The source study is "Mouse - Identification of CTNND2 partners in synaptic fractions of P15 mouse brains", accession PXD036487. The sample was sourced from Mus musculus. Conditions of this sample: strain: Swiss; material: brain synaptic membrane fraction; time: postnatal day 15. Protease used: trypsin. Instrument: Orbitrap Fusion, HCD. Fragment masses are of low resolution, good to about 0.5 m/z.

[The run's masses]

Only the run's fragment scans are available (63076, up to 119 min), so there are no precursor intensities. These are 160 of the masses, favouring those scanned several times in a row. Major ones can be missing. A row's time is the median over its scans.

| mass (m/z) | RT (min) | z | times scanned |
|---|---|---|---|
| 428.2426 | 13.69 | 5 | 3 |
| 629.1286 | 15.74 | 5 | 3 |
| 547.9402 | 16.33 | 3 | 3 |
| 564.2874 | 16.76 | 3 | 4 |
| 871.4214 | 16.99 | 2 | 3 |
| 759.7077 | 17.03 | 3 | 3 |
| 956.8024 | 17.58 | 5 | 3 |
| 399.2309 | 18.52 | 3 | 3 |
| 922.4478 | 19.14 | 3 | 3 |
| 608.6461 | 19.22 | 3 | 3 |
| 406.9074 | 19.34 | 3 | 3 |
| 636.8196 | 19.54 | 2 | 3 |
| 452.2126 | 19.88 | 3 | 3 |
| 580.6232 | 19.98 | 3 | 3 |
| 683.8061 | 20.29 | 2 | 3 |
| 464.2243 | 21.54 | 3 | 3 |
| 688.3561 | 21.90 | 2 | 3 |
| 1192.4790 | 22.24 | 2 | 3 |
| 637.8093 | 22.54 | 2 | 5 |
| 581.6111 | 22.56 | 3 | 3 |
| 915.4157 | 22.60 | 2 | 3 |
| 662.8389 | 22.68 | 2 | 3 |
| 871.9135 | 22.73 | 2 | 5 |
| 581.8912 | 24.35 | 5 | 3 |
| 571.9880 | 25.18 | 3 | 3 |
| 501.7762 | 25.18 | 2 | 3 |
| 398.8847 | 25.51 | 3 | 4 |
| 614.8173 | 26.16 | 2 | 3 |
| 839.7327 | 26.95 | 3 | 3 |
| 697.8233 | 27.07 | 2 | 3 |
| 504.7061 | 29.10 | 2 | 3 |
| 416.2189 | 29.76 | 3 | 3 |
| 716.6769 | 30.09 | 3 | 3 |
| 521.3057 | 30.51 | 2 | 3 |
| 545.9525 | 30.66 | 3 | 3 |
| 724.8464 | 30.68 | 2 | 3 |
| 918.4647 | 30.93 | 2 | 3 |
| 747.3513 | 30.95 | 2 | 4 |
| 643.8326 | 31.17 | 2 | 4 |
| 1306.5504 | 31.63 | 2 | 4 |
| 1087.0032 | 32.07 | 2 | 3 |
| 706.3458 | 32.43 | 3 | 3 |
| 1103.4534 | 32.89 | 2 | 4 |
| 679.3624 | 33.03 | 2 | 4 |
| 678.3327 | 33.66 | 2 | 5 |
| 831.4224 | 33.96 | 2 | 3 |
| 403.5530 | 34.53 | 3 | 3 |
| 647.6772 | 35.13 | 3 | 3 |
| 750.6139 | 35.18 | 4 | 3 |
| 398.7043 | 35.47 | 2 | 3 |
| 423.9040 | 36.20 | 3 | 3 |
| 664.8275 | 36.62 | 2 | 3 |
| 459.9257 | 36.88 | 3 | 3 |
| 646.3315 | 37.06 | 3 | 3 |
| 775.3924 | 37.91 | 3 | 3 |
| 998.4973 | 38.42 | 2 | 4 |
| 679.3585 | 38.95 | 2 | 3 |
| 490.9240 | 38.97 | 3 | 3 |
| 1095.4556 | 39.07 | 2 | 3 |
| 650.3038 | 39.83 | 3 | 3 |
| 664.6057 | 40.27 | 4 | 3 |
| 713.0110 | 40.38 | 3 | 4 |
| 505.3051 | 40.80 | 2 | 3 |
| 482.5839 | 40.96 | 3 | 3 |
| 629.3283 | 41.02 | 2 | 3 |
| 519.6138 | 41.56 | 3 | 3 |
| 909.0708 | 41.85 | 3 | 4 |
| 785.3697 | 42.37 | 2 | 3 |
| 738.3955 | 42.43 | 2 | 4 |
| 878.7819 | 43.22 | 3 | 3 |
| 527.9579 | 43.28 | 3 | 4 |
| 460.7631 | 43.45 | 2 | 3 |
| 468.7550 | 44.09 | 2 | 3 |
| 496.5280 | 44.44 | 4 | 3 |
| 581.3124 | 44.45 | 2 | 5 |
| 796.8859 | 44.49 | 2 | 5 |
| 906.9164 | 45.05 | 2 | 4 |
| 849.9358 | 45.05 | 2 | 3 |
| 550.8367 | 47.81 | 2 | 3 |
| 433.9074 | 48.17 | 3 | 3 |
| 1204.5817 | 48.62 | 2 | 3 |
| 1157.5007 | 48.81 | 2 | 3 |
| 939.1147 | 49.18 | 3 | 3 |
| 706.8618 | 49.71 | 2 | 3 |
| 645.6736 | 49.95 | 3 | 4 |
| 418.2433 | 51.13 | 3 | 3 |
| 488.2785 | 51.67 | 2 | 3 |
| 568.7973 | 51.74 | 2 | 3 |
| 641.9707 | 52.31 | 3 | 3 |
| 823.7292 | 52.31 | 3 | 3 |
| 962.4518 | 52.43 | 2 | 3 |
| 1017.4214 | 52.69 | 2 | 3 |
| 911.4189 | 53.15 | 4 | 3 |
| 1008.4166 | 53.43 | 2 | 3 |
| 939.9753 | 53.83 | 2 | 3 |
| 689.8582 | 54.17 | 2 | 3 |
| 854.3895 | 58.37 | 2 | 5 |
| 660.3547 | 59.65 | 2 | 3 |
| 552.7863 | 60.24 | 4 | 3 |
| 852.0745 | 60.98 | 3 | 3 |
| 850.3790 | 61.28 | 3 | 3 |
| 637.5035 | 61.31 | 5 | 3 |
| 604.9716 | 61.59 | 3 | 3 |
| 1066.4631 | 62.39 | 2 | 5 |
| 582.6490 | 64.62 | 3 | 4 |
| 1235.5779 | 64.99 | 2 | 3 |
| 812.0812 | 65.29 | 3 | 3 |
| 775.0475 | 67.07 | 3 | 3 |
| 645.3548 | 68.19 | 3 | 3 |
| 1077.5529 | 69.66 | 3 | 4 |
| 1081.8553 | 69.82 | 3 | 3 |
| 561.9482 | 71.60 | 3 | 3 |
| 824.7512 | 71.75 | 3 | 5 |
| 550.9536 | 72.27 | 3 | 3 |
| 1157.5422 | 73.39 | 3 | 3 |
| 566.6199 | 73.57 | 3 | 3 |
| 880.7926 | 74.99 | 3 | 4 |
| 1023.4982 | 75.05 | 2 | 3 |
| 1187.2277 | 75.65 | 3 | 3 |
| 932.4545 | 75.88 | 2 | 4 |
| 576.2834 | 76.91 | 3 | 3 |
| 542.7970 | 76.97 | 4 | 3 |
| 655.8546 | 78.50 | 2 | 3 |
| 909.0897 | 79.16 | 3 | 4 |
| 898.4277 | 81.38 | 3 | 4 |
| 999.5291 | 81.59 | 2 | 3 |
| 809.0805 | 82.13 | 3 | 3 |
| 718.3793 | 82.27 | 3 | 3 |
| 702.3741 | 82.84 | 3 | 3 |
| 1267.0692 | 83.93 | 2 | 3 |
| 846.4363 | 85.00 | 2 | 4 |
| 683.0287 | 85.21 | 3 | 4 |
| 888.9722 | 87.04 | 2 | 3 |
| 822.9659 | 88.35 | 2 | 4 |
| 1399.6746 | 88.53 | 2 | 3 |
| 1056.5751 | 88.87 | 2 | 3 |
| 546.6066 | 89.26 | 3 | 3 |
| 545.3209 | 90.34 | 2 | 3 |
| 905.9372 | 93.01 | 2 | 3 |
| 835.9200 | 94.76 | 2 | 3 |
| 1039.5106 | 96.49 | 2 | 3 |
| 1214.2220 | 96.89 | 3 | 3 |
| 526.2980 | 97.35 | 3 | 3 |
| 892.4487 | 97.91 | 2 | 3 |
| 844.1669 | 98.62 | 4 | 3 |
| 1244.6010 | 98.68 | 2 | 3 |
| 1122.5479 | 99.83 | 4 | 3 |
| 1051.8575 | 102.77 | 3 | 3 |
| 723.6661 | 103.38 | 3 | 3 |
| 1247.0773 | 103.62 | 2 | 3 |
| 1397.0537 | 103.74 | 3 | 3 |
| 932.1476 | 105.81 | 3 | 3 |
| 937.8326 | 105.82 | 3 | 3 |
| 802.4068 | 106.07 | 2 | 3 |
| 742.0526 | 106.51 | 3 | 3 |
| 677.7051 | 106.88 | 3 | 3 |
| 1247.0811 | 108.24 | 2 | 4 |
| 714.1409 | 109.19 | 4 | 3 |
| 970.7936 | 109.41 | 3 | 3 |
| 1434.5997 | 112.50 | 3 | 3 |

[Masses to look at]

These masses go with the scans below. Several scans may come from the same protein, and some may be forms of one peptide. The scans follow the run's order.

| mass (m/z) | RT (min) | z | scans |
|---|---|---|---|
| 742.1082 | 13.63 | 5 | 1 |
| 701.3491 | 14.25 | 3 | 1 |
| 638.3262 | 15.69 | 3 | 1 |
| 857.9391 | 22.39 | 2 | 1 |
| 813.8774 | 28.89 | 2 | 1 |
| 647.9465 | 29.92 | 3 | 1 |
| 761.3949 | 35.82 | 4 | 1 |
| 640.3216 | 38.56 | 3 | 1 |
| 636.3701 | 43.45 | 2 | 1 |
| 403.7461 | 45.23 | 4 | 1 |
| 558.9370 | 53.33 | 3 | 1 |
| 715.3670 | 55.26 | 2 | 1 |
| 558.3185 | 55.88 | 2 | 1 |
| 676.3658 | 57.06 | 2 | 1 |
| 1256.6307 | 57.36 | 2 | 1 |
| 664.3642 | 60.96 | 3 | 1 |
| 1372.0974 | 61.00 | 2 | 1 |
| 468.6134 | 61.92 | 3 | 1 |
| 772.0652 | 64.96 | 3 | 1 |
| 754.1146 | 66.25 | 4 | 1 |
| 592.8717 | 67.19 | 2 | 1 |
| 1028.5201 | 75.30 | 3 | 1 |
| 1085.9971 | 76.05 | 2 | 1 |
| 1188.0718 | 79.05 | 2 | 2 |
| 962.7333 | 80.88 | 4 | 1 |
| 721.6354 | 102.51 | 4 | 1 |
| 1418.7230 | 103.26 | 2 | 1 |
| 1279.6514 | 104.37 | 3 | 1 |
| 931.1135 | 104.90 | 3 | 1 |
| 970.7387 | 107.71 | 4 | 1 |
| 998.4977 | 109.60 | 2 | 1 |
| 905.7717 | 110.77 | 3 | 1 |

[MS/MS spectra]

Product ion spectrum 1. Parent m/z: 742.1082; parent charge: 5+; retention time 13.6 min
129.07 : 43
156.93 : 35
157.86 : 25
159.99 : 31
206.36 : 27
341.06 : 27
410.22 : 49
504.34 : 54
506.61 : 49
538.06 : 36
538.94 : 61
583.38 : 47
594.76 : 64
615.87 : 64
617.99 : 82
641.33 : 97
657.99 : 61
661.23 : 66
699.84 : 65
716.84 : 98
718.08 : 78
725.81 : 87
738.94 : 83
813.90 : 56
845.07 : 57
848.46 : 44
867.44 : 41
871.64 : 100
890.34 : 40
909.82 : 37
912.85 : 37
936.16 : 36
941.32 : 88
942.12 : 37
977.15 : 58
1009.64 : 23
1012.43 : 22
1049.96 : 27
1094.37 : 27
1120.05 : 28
Matched peaks: none made
Call: unassigned

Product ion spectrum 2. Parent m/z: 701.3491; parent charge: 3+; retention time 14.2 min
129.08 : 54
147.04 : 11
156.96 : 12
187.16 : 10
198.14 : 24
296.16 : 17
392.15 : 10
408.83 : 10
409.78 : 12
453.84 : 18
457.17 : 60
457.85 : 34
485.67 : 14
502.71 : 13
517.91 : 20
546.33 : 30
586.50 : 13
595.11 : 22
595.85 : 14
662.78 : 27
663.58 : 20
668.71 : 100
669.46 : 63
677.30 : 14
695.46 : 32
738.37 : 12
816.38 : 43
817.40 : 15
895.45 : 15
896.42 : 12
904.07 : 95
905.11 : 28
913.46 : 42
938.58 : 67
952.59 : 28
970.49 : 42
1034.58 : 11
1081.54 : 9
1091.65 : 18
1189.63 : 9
Matched peaks:
129.08  y1-H2O
147.04  y1
198.14  b2-H3PO4
296.16  b2
392.15  y4
408.83  y8++
453.84  b9-H3PO4++
457.17  y9++
485.67  y10++
502.71  b9++
517.91  b10-H3PO4++
546.33  b11-H3PO4++
586.50  b11-H2O++
595.11  b12-H3PO4++ or b11++
668.71  precursor-H3PO4+++
677.30  y14++
695.46  precursor-H2O+++
738.37  b7-H3PO4
816.38  y8
817.40  y8 isotope
904.07  y18++
913.46  y9
938.58  y19-H3PO4++
970.49  y10
1034.58  b10-H3PO4
1081.54  y11-NH3
1091.65  b11-H3PO4
1189.63  b11
Call: KS[Phospho]PSRLSPAQGPPQAQSSAK
Confidence: probable
Next best: KSPSRLS[Phospho]PAQGPPQAQSSAK (outside chance)
Protein: WD repeat-containing protein 91 (Wdr91, Q7TMQ7)

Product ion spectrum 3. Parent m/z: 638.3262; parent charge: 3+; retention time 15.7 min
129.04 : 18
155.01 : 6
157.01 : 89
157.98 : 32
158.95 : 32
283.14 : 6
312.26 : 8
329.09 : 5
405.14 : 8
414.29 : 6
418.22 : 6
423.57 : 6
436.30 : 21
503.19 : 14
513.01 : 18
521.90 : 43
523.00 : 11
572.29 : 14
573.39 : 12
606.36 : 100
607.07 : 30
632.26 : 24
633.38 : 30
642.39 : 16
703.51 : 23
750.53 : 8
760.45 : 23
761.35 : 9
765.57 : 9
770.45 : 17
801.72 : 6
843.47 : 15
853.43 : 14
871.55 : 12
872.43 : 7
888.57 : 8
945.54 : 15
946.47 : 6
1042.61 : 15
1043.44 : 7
Matched peaks:
312.26  y3-NH3
414.29  b4
503.19  y5
521.90  y11++
572.29  y12++
642.39  b6
703.51  y7
750.53  y15++
760.45  y8
761.35  y8 isotope
770.45  b7
843.47  a8
853.43  b8-H2O
871.55  b8
872.43  b8 isotope
888.57  y9
945.54  y10
946.47  y10 isotope
1042.61  y11
1043.44  y11 isotope
Call: GERAPMKTPGQGSISSPGR
Confidence: secure
Protein: Proline rich 36 (Prr36, E9PV26)

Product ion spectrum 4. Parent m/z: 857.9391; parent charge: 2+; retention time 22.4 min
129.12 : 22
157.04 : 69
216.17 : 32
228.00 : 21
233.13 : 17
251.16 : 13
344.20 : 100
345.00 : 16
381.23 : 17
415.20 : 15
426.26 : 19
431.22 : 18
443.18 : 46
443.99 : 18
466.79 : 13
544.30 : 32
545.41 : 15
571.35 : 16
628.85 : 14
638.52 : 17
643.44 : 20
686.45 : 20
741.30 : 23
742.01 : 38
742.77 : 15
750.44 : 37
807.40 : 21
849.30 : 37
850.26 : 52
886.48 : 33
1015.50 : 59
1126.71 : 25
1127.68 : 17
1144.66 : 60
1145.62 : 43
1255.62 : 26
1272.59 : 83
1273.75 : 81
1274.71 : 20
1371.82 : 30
Matched peaks:
129.12  y1-H2O
216.17  b2
344.20  b3
415.20  a4
426.26  b4-NH3
431.22  y3
443.18  b4
544.30  y4
545.41  y4 isotope
571.35  b5
643.44  y5
686.45  y11++
750.44  y12++
807.40  y13++
849.30  precursor-H2O++
886.48  y7
1015.50  y8
1126.71  y9-H2O
1127.68  y9-H2O isotope
1144.66  y9
1145.62  y9 isotope
1255.62  y10-NH3
1272.59  y10
1273.75  y10 isotope
1371.82  y11
Call: TNQVQEENEVLRQK
Confidence: secure
Protein: WD repeat-containing protein 91 (Wdr91, Q7TMQ7)

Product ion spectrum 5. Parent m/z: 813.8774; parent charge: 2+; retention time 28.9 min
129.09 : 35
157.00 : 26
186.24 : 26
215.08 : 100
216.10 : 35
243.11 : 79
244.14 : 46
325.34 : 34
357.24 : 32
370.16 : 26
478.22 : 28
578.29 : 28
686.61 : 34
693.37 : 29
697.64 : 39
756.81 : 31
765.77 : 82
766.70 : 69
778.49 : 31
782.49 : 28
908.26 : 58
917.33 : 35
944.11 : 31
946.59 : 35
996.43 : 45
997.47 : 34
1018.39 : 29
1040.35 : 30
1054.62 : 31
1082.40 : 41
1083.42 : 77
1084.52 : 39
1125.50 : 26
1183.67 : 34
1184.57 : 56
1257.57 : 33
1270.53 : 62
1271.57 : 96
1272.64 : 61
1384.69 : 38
Matched peaks:
157.00  y1-H2O
215.08  a2
243.11  b2
478.22  y4
693.37  y6
908.26  y8
1082.40  y10
1183.67  y11
1270.53  y12
Call: ELLSTSSSQSQCAER via the M+1 peak
Confidence: secure
Protein: WD repeat-containing protein 91 (Wdr91, Q7TMQ7)

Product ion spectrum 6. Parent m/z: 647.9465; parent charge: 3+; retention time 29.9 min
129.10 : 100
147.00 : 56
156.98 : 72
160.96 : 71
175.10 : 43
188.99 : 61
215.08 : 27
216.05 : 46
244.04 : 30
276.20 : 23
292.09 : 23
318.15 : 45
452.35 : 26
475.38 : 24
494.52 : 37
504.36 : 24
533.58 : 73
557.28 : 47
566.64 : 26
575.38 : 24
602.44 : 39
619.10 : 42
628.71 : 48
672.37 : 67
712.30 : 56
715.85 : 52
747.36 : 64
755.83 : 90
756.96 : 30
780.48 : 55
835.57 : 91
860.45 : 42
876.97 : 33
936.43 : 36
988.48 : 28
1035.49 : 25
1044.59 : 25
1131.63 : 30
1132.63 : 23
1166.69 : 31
Matched peaks:
129.10  a1 or y1-H2O
147.00  y1
216.05  a2
244.04  b2
566.64  y11++
712.30  b6 or b13++
755.83  b14++
1131.63  y11
1132.63  y11 isotope
Call: RSGM[Oxidation]YTVAM[Oxidation]AYCGSGNNK
Confidence: probable
Protein: 26S proteasome non-ATPase regulatory subunit 1 (Psmd1, Q3TXS7)

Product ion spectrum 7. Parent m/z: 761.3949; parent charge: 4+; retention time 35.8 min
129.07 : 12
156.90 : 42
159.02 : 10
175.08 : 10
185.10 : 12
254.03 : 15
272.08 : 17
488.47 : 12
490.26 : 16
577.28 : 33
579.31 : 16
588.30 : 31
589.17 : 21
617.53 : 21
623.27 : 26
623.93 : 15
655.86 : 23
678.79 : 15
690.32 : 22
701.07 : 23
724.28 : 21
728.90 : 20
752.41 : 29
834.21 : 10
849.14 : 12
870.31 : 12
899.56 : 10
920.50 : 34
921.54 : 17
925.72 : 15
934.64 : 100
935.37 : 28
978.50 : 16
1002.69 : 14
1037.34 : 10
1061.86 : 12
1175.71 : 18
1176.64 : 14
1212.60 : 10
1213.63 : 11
Matched peaks:
175.08  y1
490.26  y4
577.28  y5
579.31  b5-NH3
588.30  y11++
655.86  b19+++
690.32  y6
870.31  b17++
920.50  y8
921.54  y8 isotope
934.64  b18++
1061.86  b21++
1175.71  y11
1176.64  y11 isotope
Call: QRPLTTEAARKPGSSASEPSATELSPAFR
Confidence: probable
Protein: Proline rich 36 (Prr36, E9PV26)

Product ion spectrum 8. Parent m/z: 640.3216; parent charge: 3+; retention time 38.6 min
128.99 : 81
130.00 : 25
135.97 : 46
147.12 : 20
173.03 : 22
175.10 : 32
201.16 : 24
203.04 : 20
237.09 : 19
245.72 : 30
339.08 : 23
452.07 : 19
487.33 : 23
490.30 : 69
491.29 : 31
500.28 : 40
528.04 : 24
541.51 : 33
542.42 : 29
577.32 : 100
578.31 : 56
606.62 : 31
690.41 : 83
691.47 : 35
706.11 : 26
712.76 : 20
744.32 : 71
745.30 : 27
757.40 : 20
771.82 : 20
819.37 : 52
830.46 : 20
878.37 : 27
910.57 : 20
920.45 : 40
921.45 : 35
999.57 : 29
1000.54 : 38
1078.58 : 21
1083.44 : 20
Relative to scan 7, the neutral mass is about 1123.61 Da lighter. Shared peaks include that scan's y1, y4, y5, y6 and y8. Shifted by that mass, divided by the ion's charge: scan 7's b21++ to 500.28 (b11++ here).
Matched peaks:
175.10  y1
245.72  y4++
487.33  y9-H2O++
490.30  y4
491.29  y4 isotope
500.28  b11++
577.32  y5
690.41  y6
691.47  y6 isotope
744.32  b8
745.30  b8 isotope
819.37  y7
920.45  y8
999.57  b11
1078.58  y10
Call: KPGSSASEPSATELSPAFR
Confidence: secure
Protein: Proline rich 36 (Prr36, E9PV26)

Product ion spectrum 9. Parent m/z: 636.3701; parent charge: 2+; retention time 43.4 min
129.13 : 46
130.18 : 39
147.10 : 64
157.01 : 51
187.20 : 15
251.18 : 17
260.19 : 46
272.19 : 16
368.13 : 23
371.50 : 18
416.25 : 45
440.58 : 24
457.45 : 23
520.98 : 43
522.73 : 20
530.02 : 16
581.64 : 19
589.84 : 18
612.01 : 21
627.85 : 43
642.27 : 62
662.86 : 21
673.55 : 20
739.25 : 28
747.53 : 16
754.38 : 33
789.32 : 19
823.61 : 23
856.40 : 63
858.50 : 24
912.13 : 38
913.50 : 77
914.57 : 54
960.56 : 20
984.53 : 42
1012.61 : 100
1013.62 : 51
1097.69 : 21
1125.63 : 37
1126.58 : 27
Matched peaks:
129.13  a1
147.10  y1
260.19  y2
371.50  b7++
416.25  y4
457.45  b9++
642.27  b6
856.40  b8
858.50  y8
913.50  b9
914.57  b9 isotope
1012.61  b10
1013.62  b10 isotope
1097.69  y11-H2O or a11
1125.63  b11
1126.58  b11 isotope
Call: RVASLDVDGVIK
Confidence: probable
Protein: WD repeat-containing protein 91 (Wdr91, Q7TMQ7)

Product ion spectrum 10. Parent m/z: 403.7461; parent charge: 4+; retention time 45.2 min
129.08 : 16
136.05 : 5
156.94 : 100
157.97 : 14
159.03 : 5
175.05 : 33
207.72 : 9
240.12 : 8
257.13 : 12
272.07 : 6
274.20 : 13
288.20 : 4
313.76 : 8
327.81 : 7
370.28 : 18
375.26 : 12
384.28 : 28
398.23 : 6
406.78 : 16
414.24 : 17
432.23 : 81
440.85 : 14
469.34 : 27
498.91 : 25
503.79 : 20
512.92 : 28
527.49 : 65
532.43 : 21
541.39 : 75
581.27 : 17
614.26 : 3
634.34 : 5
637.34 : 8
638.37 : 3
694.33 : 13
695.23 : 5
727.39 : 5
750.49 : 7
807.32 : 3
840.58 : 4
Matched peaks:
129.08  a1
175.05  y1
257.13  y2-NH3
272.07  b2
274.20  y2
327.81  b5++
375.26  y3
384.28  b6++
414.24  y4-H2O or y9-H2O++
432.23  y4
440.85  b7++
469.34  b8++
503.79  b9-H2O++
512.92  b9++
527.49  y11-H2O++
532.43  b10-H2O++
541.39  b10++ or b4
637.34  b5-NH3
638.37  b5-NH3 isotope
750.49  b6-NH3
Call: RDRLLLLGSGVGTVR
Confidence: secure
Protein: WD repeat-containing protein 91 (Wdr91, Q7TMQ7)

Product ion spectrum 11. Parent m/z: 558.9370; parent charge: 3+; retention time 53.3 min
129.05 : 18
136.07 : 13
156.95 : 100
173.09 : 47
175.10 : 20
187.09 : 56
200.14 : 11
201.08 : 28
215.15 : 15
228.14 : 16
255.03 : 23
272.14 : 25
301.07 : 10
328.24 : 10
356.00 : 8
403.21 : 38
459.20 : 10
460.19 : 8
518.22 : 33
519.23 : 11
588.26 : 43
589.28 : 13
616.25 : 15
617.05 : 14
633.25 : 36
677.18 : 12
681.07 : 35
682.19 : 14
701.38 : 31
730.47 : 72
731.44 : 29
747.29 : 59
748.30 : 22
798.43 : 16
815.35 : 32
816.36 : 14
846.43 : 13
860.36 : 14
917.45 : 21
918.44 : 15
Matched peaks:
175.10  y1
215.15  a2
272.14  y2
328.24  a3
403.21  y3
459.20  b4
518.22  y4
519.23  y4 isotope
588.26  b5
589.28  b5 isotope
616.25  y5-NH3
633.25  y5
701.38  b6
747.29  y6
748.30  y6 isotope
815.35  b7
816.36  b7 isotope
860.36  y7
Call: KNLCEININDDMPR
Confidence: secure
Protein: WD repeat-containing protein 91 (Wdr91, Q7TMQ7)

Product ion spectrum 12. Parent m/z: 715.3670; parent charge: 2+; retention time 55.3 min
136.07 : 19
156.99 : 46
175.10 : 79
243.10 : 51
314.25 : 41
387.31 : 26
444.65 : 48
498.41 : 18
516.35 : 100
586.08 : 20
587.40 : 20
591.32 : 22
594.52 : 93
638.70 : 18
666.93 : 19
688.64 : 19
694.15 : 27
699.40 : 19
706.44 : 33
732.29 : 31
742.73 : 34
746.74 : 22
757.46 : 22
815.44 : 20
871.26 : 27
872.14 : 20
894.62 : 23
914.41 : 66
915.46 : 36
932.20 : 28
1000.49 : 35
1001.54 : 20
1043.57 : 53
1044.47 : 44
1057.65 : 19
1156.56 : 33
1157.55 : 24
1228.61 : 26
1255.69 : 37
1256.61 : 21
Matched peaks:
175.10  y1
243.10  b2
314.25  b3
387.31  y3
444.65  y7++
498.41  y4-H2O
516.35  y4
594.52  y10++
706.44  precursor-H2O++
732.29  y6
914.41  b8
915.46  b8 isotope
1000.49  y8-NH3
1001.54  y8-NH3 isotope
1043.57  b9
1044.47  b9 isotope
1156.56  b10
1157.55  b10 isotope
1255.69  b11
1256.61  b11 isotope
Call: [Acetyl]-AEAVERTDELVR
Confidence: secure
Protein: WD repeat-containing protein 91 (Wdr91, Q7TMQ7)

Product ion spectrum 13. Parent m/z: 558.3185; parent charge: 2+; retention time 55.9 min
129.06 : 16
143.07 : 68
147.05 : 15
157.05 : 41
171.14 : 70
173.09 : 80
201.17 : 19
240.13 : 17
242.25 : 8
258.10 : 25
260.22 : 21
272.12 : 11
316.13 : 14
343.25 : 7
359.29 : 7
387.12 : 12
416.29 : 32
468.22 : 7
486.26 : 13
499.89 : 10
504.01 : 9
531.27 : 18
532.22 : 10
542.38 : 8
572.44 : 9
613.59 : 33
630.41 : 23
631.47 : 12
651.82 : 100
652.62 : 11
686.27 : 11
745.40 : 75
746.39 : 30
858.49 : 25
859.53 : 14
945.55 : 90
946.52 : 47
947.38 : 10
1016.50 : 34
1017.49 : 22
Relative to scan 9, the neutral mass is about 156.10 Da lighter. Recurring here: that scan's y1, y2, y4 and y8. Shifted by that mass: scan 9's b6 to 486.26 (b5 here).
Matched peaks:
129.06  y1-H2O
143.07  a2
147.05  y1
171.14  b2
240.13  b3-H2O
242.25  y2-H2O
258.10  b3
260.22  y2
343.25  a4
359.29  y3
416.29  y4
468.22  b5-H2O
486.26  b5
499.89  y10-H2O++
531.27  y5
630.41  y6
631.47  y6 isotope
745.40  y7
746.39  y7 isotope
858.49  y8
859.53  y8 isotope
945.55  y9
946.52  y9 isotope
1016.50  y10
1017.49  y10 isotope
Call: VASLDVDGVIK
Confidence: secure
Protein: WD repeat-containing protein 91 (Wdr91, Q7TMQ7)

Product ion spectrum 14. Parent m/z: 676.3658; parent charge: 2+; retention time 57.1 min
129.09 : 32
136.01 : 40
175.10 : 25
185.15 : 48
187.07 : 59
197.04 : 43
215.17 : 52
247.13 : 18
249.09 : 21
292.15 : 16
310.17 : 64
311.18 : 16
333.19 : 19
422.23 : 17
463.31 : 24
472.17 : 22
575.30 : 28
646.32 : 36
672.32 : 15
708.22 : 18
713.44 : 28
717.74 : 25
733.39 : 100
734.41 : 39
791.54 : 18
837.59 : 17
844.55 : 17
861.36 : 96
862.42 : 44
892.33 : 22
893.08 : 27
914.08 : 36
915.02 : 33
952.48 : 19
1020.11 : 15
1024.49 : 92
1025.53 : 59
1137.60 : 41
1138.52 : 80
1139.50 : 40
Matched peaks:
136.01  imm. Y
175.10  y1
187.07  a2
197.04  b2-H2O
215.17  b2
310.17  b3-H2O
333.19  y3
422.23  y8-H2O++
463.31  a4
575.30  y5
646.32  y6
733.39  y7
734.41  y7 isotope
861.36  y8
862.42  y8 isotope
1024.49  y9
1025.53  y9 isotope
1137.60  y10
Call: LTLYQSALESAR
Confidence: secure
Protein: Coiled-coil and C2 domain-containing protein 1A (Cc2d1a, Q8K1A6)

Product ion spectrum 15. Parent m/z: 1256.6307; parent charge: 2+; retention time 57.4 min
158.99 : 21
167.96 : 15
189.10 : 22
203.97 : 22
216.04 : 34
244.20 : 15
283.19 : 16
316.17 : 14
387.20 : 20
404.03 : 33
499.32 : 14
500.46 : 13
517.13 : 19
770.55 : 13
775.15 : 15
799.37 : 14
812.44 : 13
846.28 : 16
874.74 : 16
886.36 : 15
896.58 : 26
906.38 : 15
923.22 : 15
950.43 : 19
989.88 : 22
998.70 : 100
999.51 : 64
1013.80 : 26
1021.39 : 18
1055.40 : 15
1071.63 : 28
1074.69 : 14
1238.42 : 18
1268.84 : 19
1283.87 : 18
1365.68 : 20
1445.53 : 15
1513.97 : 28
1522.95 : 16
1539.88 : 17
Matched peaks:
189.10  b2
244.20  y2
387.20  b4-NH3
404.03  b4
499.32  b5-H2O
517.13  b5
770.55  y16++
799.37  b8
886.36  b9 or y9
950.43  y20++
998.70  y21++
1055.40  y22++
1268.84  y13
1513.97  b16
1539.88  y16
Call: STSQIPNASSPSSPTALAN[Deamidated]GTVQAPK
Confidence: uncertain
Next best: STSQIPNASSPSSPTALANGTVQ[Deamidated]APK (outside chance)
Protein: Lysophospholipid acyltransferase LPCAT4 (Lpcat4, Q6NVG1), if the peptide is right

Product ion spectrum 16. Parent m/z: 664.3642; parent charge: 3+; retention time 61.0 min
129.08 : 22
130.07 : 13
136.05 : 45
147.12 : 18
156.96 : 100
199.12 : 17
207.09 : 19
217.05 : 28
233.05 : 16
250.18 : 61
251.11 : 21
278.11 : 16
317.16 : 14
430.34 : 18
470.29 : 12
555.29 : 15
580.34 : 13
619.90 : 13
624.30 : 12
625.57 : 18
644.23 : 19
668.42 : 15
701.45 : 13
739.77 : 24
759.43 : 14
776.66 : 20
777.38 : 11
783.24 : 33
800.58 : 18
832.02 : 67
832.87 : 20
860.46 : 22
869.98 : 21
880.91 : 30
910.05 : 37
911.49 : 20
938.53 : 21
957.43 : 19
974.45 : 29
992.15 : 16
Matched peaks:
129.08  a1
136.05  b2++
156.96  y1-H2O
278.11  b4++
555.29  b4
668.42  b5
783.24  y16++
832.02  b16++
880.91  b17++
Call: RLRELAGNSSTPPPVSPGR
Confidence: uncertain
Protein: B-cell lymphoma/leukemia 11B (Bcl11b, Q99PV8), if the peptide is right

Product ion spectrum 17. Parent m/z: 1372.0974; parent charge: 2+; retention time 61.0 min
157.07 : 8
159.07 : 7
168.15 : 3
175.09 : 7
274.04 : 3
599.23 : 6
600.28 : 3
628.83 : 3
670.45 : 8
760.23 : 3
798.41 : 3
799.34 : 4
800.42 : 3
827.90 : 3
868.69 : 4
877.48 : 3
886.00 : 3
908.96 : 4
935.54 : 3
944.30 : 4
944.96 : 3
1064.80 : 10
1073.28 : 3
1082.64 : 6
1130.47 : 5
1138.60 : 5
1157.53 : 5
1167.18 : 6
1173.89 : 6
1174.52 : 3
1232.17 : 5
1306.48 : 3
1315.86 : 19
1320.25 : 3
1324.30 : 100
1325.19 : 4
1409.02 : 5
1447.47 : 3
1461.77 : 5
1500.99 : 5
Matched peaks: none made
Call: not identified

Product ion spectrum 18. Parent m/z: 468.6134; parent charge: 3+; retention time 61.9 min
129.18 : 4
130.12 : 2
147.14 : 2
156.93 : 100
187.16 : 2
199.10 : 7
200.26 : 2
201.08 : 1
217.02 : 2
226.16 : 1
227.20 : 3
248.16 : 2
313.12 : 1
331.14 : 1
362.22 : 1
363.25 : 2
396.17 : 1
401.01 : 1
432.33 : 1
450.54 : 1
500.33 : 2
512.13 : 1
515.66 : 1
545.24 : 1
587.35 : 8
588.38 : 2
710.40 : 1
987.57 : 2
Matched peaks:
156.93  b2
587.35  y5
588.38  y5 isotope
Call: VGFLSSLLPQSKK
Confidence: secure
Protein: WD repeat-containing protein 91 (Wdr91, Q7TMQ7)

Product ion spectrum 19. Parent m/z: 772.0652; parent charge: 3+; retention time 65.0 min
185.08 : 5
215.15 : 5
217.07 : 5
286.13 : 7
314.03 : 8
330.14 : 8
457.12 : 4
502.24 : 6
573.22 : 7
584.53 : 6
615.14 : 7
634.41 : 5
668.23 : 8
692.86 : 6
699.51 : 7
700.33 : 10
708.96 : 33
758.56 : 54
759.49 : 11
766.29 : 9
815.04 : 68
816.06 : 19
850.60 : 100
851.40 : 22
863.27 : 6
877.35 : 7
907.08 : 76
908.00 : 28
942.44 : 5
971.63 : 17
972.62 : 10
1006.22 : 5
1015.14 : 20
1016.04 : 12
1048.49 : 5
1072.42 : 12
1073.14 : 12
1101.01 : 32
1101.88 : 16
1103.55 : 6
Matched peaks:
286.13  b3
502.24  b5
615.14  b6
668.23  b7-H2O
700.33  y13-NH3++ or y13-H2O++
708.96  y13++
758.56  y14++
766.29  precursor-H2O+++
815.04  y15++
850.60  y16++
907.08  y17++
942.44  y9
971.63  y18++
1006.22  y19-H2O++
1015.14  y19++
1072.42  y20++
1101.01  y21++
Call: LGDSELALVCSQRPASLSQSPR
Confidence: probable
Protein: WD repeat-containing protein 91 (Wdr91, Q7TMQ7)

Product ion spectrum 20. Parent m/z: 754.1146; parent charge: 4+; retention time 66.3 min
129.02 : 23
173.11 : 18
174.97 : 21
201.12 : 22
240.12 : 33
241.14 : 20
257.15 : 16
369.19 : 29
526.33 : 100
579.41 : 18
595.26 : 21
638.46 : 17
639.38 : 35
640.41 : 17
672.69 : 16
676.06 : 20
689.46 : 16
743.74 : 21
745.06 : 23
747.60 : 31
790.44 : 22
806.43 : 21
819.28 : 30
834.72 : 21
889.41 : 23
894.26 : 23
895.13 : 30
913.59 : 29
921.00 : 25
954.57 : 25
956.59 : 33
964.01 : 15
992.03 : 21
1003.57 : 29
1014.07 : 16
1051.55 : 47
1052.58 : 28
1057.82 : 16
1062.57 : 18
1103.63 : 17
Matched peaks:
174.97  y1
369.19  b3-H2O
526.33  y9++
595.26  y5
921.00  y16++
954.57  y8
956.59  y17++
992.03  y18++
1051.55  y9
1052.58  y9 isotope
Call: EEQQQEEEAAALVQHKLPPYVSSMDR via the M+1 peak
Confidence: probable
Protein: WD repeat-containing protein 91 (Wdr91, Q7TMQ7)

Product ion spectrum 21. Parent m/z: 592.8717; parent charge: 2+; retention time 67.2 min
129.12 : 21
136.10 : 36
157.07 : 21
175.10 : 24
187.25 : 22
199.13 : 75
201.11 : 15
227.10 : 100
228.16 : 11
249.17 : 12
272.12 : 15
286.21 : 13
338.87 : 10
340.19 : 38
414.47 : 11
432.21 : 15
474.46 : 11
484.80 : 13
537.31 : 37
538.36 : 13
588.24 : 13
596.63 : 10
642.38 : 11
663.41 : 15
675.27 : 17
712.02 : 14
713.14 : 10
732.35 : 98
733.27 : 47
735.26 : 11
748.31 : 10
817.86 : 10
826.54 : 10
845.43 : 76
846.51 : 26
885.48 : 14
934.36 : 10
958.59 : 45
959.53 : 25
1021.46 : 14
Matched peaks:
157.07  y1-H2O
175.10  y1
199.13  a2
227.10  b2
340.19  b3
432.21  y4
588.24  y6
675.27  y7
732.35  y8
733.27  y8 isotope
845.43  y9
846.51  y9 isotope
958.59  y10
959.53  y10 isotope
Call: LLLLGSGVGTVR
Confidence: secure
Protein: WD repeat-containing protein 91 (Wdr91, Q7TMQ7)

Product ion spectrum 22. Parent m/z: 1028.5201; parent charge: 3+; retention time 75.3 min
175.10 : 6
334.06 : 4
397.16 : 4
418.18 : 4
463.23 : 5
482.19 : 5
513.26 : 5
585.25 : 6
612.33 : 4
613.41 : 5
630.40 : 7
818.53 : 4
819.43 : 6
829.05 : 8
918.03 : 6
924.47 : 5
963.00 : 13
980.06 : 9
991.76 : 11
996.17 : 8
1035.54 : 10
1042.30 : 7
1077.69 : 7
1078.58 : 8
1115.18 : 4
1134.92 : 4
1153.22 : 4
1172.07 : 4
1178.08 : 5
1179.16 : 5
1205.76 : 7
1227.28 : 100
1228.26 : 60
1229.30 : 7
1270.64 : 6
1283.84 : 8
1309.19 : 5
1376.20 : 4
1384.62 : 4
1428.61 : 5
Matched peaks:
175.10  y1
482.19  y4-NH3
612.33  b6-H2O
613.41  b6-NH3
630.40  b6
818.53  y23+++
963.00  y17++
991.76  y18++
996.17  b20-H2O++
1042.30  y19++
1077.69  y20++
1115.18  b22++
1227.28  y23++
1283.84  y24++ or b25-H2O++
Call: VSESNLPSDATGPFVLSGYSGYKQVQVPR via the M+1 peak
Confidence: probable
Protein: WD repeat-containing protein 91 (Wdr91, Q7TMQ7)

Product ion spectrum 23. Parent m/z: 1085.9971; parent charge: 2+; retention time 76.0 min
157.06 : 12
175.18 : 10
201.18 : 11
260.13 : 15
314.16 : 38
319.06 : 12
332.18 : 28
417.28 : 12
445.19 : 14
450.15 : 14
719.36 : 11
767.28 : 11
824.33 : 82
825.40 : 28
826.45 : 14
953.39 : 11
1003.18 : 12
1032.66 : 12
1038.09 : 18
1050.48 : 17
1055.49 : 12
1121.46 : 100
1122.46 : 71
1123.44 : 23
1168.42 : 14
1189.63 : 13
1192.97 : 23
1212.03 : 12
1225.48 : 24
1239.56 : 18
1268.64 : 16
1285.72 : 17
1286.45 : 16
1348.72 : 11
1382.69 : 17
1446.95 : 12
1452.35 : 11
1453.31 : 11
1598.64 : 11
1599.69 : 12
Matched peaks:
157.06  y1-H2O
175.18  y1
201.18  b2-H2O
314.16  b3-H2O
319.06  y3
332.18  b3
417.28  a4
445.19  b4
450.15  y4
824.33  y7
825.40  y7 isotope
953.39  y8
1050.48  b9
1121.46  y10
1122.46  y10 isotope
1268.64  y11
1382.69  y12
1598.64  y14
1599.69  y14 isotope
Call: MSIIQTDNFPAEPNYMGSR
Confidence: secure
Protein: Protocadherin 17 (Pcdh17, Q5HZI5)

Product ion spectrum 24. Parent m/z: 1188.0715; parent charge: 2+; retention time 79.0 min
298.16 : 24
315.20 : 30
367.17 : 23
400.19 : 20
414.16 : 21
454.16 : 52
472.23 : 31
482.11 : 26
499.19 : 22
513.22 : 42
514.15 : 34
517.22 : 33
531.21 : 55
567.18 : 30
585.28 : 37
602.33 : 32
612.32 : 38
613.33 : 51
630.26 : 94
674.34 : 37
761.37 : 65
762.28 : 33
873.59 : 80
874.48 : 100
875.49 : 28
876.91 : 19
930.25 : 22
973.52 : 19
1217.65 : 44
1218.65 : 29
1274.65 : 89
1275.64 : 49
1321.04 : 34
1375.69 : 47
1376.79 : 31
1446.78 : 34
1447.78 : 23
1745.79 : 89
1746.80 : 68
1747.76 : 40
Matched peaks:
298.16  b3-H2O
367.17  y3
454.16  y4
499.19  b5-H2O
517.22  b5
602.33  a6
612.32  b6-H2O
613.33  b6-NH3
630.26  b6
674.34  y6
761.37  y7
762.28  y7 isotope
873.59  y17++
874.48  y8
875.49  y8 isotope
930.25  y18++
973.52  y9
1217.65  y11
1218.65  y11 isotope
1274.65  y12
1275.64  y12 isotope
1375.69  y13
1376.79  y13 isotope
1446.78  y14
1447.78  y14 isotope
1745.79  y17
1746.80  y17 isotope
Call: VSESNLPSDATGPFVLSGYSGYK
Confidence: secure
Protein: WD repeat-containing protein 91 (Wdr91, Q7TMQ7)

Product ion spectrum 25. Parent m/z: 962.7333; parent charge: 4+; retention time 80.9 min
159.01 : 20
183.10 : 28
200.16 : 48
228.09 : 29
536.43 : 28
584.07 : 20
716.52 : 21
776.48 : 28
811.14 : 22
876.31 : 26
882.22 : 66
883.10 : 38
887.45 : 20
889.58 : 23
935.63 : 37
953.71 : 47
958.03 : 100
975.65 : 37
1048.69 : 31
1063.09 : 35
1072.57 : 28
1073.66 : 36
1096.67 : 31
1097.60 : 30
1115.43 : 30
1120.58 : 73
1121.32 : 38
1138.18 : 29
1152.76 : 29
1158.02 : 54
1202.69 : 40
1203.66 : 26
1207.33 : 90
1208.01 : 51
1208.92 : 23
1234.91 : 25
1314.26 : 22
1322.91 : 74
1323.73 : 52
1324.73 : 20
Matched peaks: none made
Call: none found

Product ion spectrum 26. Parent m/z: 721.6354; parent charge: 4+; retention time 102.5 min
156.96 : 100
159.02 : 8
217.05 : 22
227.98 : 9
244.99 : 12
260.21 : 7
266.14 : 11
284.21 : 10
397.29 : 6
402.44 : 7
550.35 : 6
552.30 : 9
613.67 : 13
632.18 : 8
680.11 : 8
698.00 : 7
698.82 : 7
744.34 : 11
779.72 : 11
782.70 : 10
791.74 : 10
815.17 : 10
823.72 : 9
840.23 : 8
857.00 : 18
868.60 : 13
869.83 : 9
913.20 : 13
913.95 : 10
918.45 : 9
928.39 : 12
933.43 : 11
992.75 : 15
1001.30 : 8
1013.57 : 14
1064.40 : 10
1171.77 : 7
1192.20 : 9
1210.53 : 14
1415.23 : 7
Matched peaks:
156.96  y4+++
217.05  a2 or b4++
244.99  b2
266.14  y2-H2O
284.21  y2
397.29  y3
632.18  b7
744.34  y6
857.00  y14++
913.20  b25+++ or y15++
918.45  y25+++
1013.57  y17++
1171.77  b12
1210.53  y10
Call: MITSAAGIISLLDEEEPQLKEFALHK
Confidence: probable
Protein: 26S proteasome non-ATPase regulatory subunit 1 (Psmd1, Q3TXS7)

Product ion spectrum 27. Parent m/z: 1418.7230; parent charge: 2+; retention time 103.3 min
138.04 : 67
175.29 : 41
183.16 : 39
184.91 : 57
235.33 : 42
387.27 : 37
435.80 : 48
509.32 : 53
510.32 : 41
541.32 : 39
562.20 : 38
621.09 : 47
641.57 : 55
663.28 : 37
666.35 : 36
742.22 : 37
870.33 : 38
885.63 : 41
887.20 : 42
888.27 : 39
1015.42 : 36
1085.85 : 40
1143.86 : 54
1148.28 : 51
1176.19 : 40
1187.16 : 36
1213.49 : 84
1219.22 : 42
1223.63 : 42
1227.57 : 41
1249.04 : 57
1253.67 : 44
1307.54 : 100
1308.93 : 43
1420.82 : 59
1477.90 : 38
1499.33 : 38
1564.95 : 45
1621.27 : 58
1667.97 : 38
Matched peaks: none made
Call: unassigned

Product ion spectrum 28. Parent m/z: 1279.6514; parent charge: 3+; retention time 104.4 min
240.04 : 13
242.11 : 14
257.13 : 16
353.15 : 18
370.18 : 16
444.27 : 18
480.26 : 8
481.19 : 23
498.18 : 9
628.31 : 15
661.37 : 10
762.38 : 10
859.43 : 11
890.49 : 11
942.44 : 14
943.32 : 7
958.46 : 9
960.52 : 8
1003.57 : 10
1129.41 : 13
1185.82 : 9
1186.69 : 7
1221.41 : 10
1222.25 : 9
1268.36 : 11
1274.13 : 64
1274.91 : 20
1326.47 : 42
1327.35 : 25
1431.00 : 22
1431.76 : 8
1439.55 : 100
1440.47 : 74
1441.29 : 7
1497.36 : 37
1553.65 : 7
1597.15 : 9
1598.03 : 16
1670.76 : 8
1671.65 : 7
Matched peaks:
240.04  b2-NH3
257.13  b2
353.15  b3-NH3
370.18  b3
444.27  y4
480.26  b4-H2O
481.19  b4-NH3
498.18  b4
628.31  b5-NH3
859.43  y9
942.44  b8-H2O
943.32  b8-H2O isotope
958.46  y10
960.52  b8
1129.41  y22++
1185.82  y23++
1221.41  y24++
1326.47  y26++
1439.55  y28++
1553.65  y30++
1597.15  y31++
1670.76  y32++
Call: QQLQFSLDPEPIAINCTAFNHNGNLLVTGAADGVIR
Confidence: probable
Protein: WD repeat-containing protein 91 (Wdr91, Q7TMQ7)

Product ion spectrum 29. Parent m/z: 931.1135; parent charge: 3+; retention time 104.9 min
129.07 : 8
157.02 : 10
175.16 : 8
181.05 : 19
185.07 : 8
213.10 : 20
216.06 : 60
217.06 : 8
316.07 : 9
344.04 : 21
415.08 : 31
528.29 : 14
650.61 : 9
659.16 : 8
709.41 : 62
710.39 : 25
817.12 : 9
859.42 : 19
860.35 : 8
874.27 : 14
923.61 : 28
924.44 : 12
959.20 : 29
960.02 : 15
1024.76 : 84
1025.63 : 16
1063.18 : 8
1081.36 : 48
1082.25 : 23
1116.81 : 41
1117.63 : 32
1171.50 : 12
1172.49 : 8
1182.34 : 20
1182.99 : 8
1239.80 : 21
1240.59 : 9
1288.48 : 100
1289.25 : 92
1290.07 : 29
Matched peaks:
157.02  y1-H2O or b3++
175.16  y1
216.06  b2
650.61  y11++
709.41  y6
710.39  y6 isotope
817.12  y14++
874.27  b8 or y15++
923.61  y16++
959.20  y17++
1024.76  y18++
1081.36  y19++
1116.81  y20++
1171.50  y10
1172.49  y10 isotope
1182.34  y21++
1239.80  y22++
1288.48  y23++
Call: SQPDMAIMAVNSFVKDCEDPNPLIR via the M+1 peak
Confidence: secure
Protein: AP-2 complex subunit beta (Ap2b1, Q9DBG3)

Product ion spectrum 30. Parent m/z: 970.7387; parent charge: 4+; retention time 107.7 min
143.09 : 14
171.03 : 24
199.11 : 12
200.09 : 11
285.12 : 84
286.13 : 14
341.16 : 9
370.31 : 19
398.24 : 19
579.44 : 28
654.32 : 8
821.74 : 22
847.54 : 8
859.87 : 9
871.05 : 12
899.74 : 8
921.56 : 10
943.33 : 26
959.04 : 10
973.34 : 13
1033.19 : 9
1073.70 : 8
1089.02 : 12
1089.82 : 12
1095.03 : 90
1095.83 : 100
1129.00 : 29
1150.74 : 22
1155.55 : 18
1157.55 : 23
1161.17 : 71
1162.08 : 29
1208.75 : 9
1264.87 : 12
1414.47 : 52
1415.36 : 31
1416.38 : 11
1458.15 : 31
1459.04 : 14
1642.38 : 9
Matched peaks:
143.09  a2 or b3++
171.03  b2
285.12  b3
370.31  a4
398.24  b4
579.44  y10++ or b6-NH3
847.54  y7
943.33  y24+++
1095.03  y29+++
1150.74  y19++
1157.55  y10
1161.17  y31+++
1264.87  y21++
1414.47  y24++
1458.15  y25++
Call: GINLPTPTGLSPSDLDAFVRFDFPYPNVEEAQKDK via the M+2 peak
Confidence: probable
Protein: Coiled-coil and C2 domain-containing protein 1A (Cc2d1a, Q8K1A6)

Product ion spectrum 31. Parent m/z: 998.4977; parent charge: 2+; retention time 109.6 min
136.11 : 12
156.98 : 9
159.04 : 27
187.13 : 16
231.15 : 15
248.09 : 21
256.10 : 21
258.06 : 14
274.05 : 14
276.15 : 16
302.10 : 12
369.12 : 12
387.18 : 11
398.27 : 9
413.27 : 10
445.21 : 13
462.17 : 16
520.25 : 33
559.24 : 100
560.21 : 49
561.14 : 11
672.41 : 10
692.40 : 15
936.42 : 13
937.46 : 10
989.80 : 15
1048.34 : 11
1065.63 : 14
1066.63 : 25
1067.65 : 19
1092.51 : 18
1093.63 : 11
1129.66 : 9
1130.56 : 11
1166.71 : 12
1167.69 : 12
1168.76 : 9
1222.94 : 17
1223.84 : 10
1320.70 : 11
Matched peaks:
136.11  imm. Y
159.04  imm. W
248.09  a2
258.06  b2-H2O or y2-H2O
276.15  y2 or b2
445.21  y3-NH3 or b3-NH3
462.17  y3 or b3
559.24  y4
560.21  y4 isotope
672.41  y5
936.42  y7
937.46  y7 isotope
1092.51  y9
1093.63  y9 isotope
1320.70  y11
Call: QFWDVDLGVTYIPWEK
Confidence: probable
Protein: SR-related and CTD-associated factor 8 (Scaf8, Q6DID3)

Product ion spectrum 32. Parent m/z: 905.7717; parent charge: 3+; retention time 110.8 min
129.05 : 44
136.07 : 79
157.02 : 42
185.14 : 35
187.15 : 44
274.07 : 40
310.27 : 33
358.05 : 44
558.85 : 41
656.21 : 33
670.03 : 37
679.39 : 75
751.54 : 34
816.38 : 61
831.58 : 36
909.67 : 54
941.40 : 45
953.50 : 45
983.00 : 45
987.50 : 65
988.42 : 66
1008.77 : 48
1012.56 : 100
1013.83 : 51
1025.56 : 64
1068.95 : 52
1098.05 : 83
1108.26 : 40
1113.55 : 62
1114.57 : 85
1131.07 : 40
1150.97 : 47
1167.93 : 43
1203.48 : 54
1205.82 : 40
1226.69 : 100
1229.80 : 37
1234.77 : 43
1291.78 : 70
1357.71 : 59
Matched peaks:
136.07  imm. Y
310.27  y2
679.39  y13++ or b12++
751.54  y7
909.67  y9
1012.56  y10
1113.55  y11
1203.48  b23++
1226.69  y12
1357.71  y13
Call: GRLFAFDSEGNYMLTCSATGGLIYK via the M+1 peak
Confidence: probable
Protein: WD repeat-containing protein 91 (Wdr91, Q7TMQ7)

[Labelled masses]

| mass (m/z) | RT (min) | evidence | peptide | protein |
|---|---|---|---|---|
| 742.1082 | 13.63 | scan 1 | unlabelled | - |
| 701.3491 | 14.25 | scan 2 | KS[Phospho]PSRLSPAQGPPQAQSSAK (site uncertain) | Wdr91 |
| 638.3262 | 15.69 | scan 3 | GERAPMKTPGQGSISSPGR | Prr36 |
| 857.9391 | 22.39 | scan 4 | TNQVQEENEVLRQK | Wdr91 |
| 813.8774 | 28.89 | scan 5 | ELLSTSSSQSQCAER via the M+1 peak | Wdr91 |
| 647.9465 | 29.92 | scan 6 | RSGM[Oxidation]YTVAM[Oxidation]AYCGSGNNK | Psmd1 |
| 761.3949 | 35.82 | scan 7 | QRPLTTEAARKPGSSASEPSATELSPAFR | Prr36 |
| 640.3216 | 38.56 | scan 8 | KPGSSASEPSATELSPAFR | Prr36 |
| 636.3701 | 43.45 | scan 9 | RVASLDVDGVIK | Wdr91 |
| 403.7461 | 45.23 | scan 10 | RDRLLLLGSGVGTVR | Wdr91 |
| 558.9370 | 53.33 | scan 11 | KNLCEININDDMPR | Wdr91 |
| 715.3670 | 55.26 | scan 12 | [Acetyl]-AEAVERTDELVR | Wdr91 |
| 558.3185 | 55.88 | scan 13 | VASLDVDGVIK | Wdr91 |
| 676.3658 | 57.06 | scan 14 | LTLYQSALESAR | Cc2d1a |
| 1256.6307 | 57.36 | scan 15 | STSQIPNASSPSSPTALAN[Deamidated]GTVQAPK (uncertain) | Lpcat4, if the peptide is right |
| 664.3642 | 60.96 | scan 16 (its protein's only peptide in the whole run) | RLRELAGNSSTPPPVSPGR (uncertain) | Bcl11b, if the peptide is right (rests on one peptide) |
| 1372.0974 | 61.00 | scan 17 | unlabelled | - |
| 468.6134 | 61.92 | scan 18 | VGFLSSLLPQSKK | Wdr91 |
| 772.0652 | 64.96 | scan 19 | LGDSELALVCSQRPASLSQSPR | Wdr91 |
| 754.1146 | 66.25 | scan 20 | EEQQQEEEAAALVQHKLPPYVSSMDR via the M+1 peak | Wdr91 |
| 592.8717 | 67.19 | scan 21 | LLLLGSGVGTVR | Wdr91 |
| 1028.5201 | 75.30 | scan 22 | VSESNLPSDATGPFVLSGYSGYKQVQVPR via the M+1 peak | Wdr91 |
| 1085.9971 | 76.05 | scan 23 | MSIIQTDNFPAEPNYMGSR | Pcdh17 |
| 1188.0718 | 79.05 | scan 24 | VSESNLPSDATGPFVLSGYSGYK | Wdr91 |
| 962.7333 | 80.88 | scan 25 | unlabelled | - |
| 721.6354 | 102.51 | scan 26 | MITSAAGIISLLDEEEPQLKEFALHK | Psmd1 |
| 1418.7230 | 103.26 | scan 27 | unlabelled | - |
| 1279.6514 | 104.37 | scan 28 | QQLQFSLDPEPIAINCTAFNHNGNLLVTGAADGVIR | Wdr91 |
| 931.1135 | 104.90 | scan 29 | SQPDMAIMAVNSFVKDCEDPNPLIR via the M+1 peak | Ap2b1 |
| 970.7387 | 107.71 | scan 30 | GINLPTPTGLSPSDLDAFVRFDFPYPNVEEAQKDK via the M+2 peak | Cc2d1a |
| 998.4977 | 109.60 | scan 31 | QFWDVDLGVTYIPWEK | Scaf8 |
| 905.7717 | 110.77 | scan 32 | GRLFAFDSEGNYMLTCSATGGLIYK via the M+1 peak | Wdr91 |

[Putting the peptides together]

- Scans 2, 4, 5, 9, 10, 11, 12, 13, 18, 19, 20, 21, 22, 24, 28 and 32: 16 peptides of WD repeat-containing protein 91 (Wdr91, Q7TMQ7). These scans cover residues 2-13, 185-198, 212-291, 343-357, 423-434, 463-477, 485-498, 553-588 and 641-694 of its 748 residues.
- Scans 3, 7 and 8: 3 peptides of Proline rich 36 (Prr36, E9PV26). These scans cover residues 132-150 and 234-262 of its 1098 residues.
- Scans 6 and 26: 2 peptides of 26S proteasome non-ATPase regulatory subunit 1 (Psmd1, Q3TXS7). These scans cover residues 1-26 and 580-597 of its 953 residues.
- Scans 14 and 30: 2 peptides of Coiled-coil and C2 domain-containing protein 1A (Cc2d1a, Q8K1A6). These scans cover residues 143-154 and 657-691 of its 943 residues.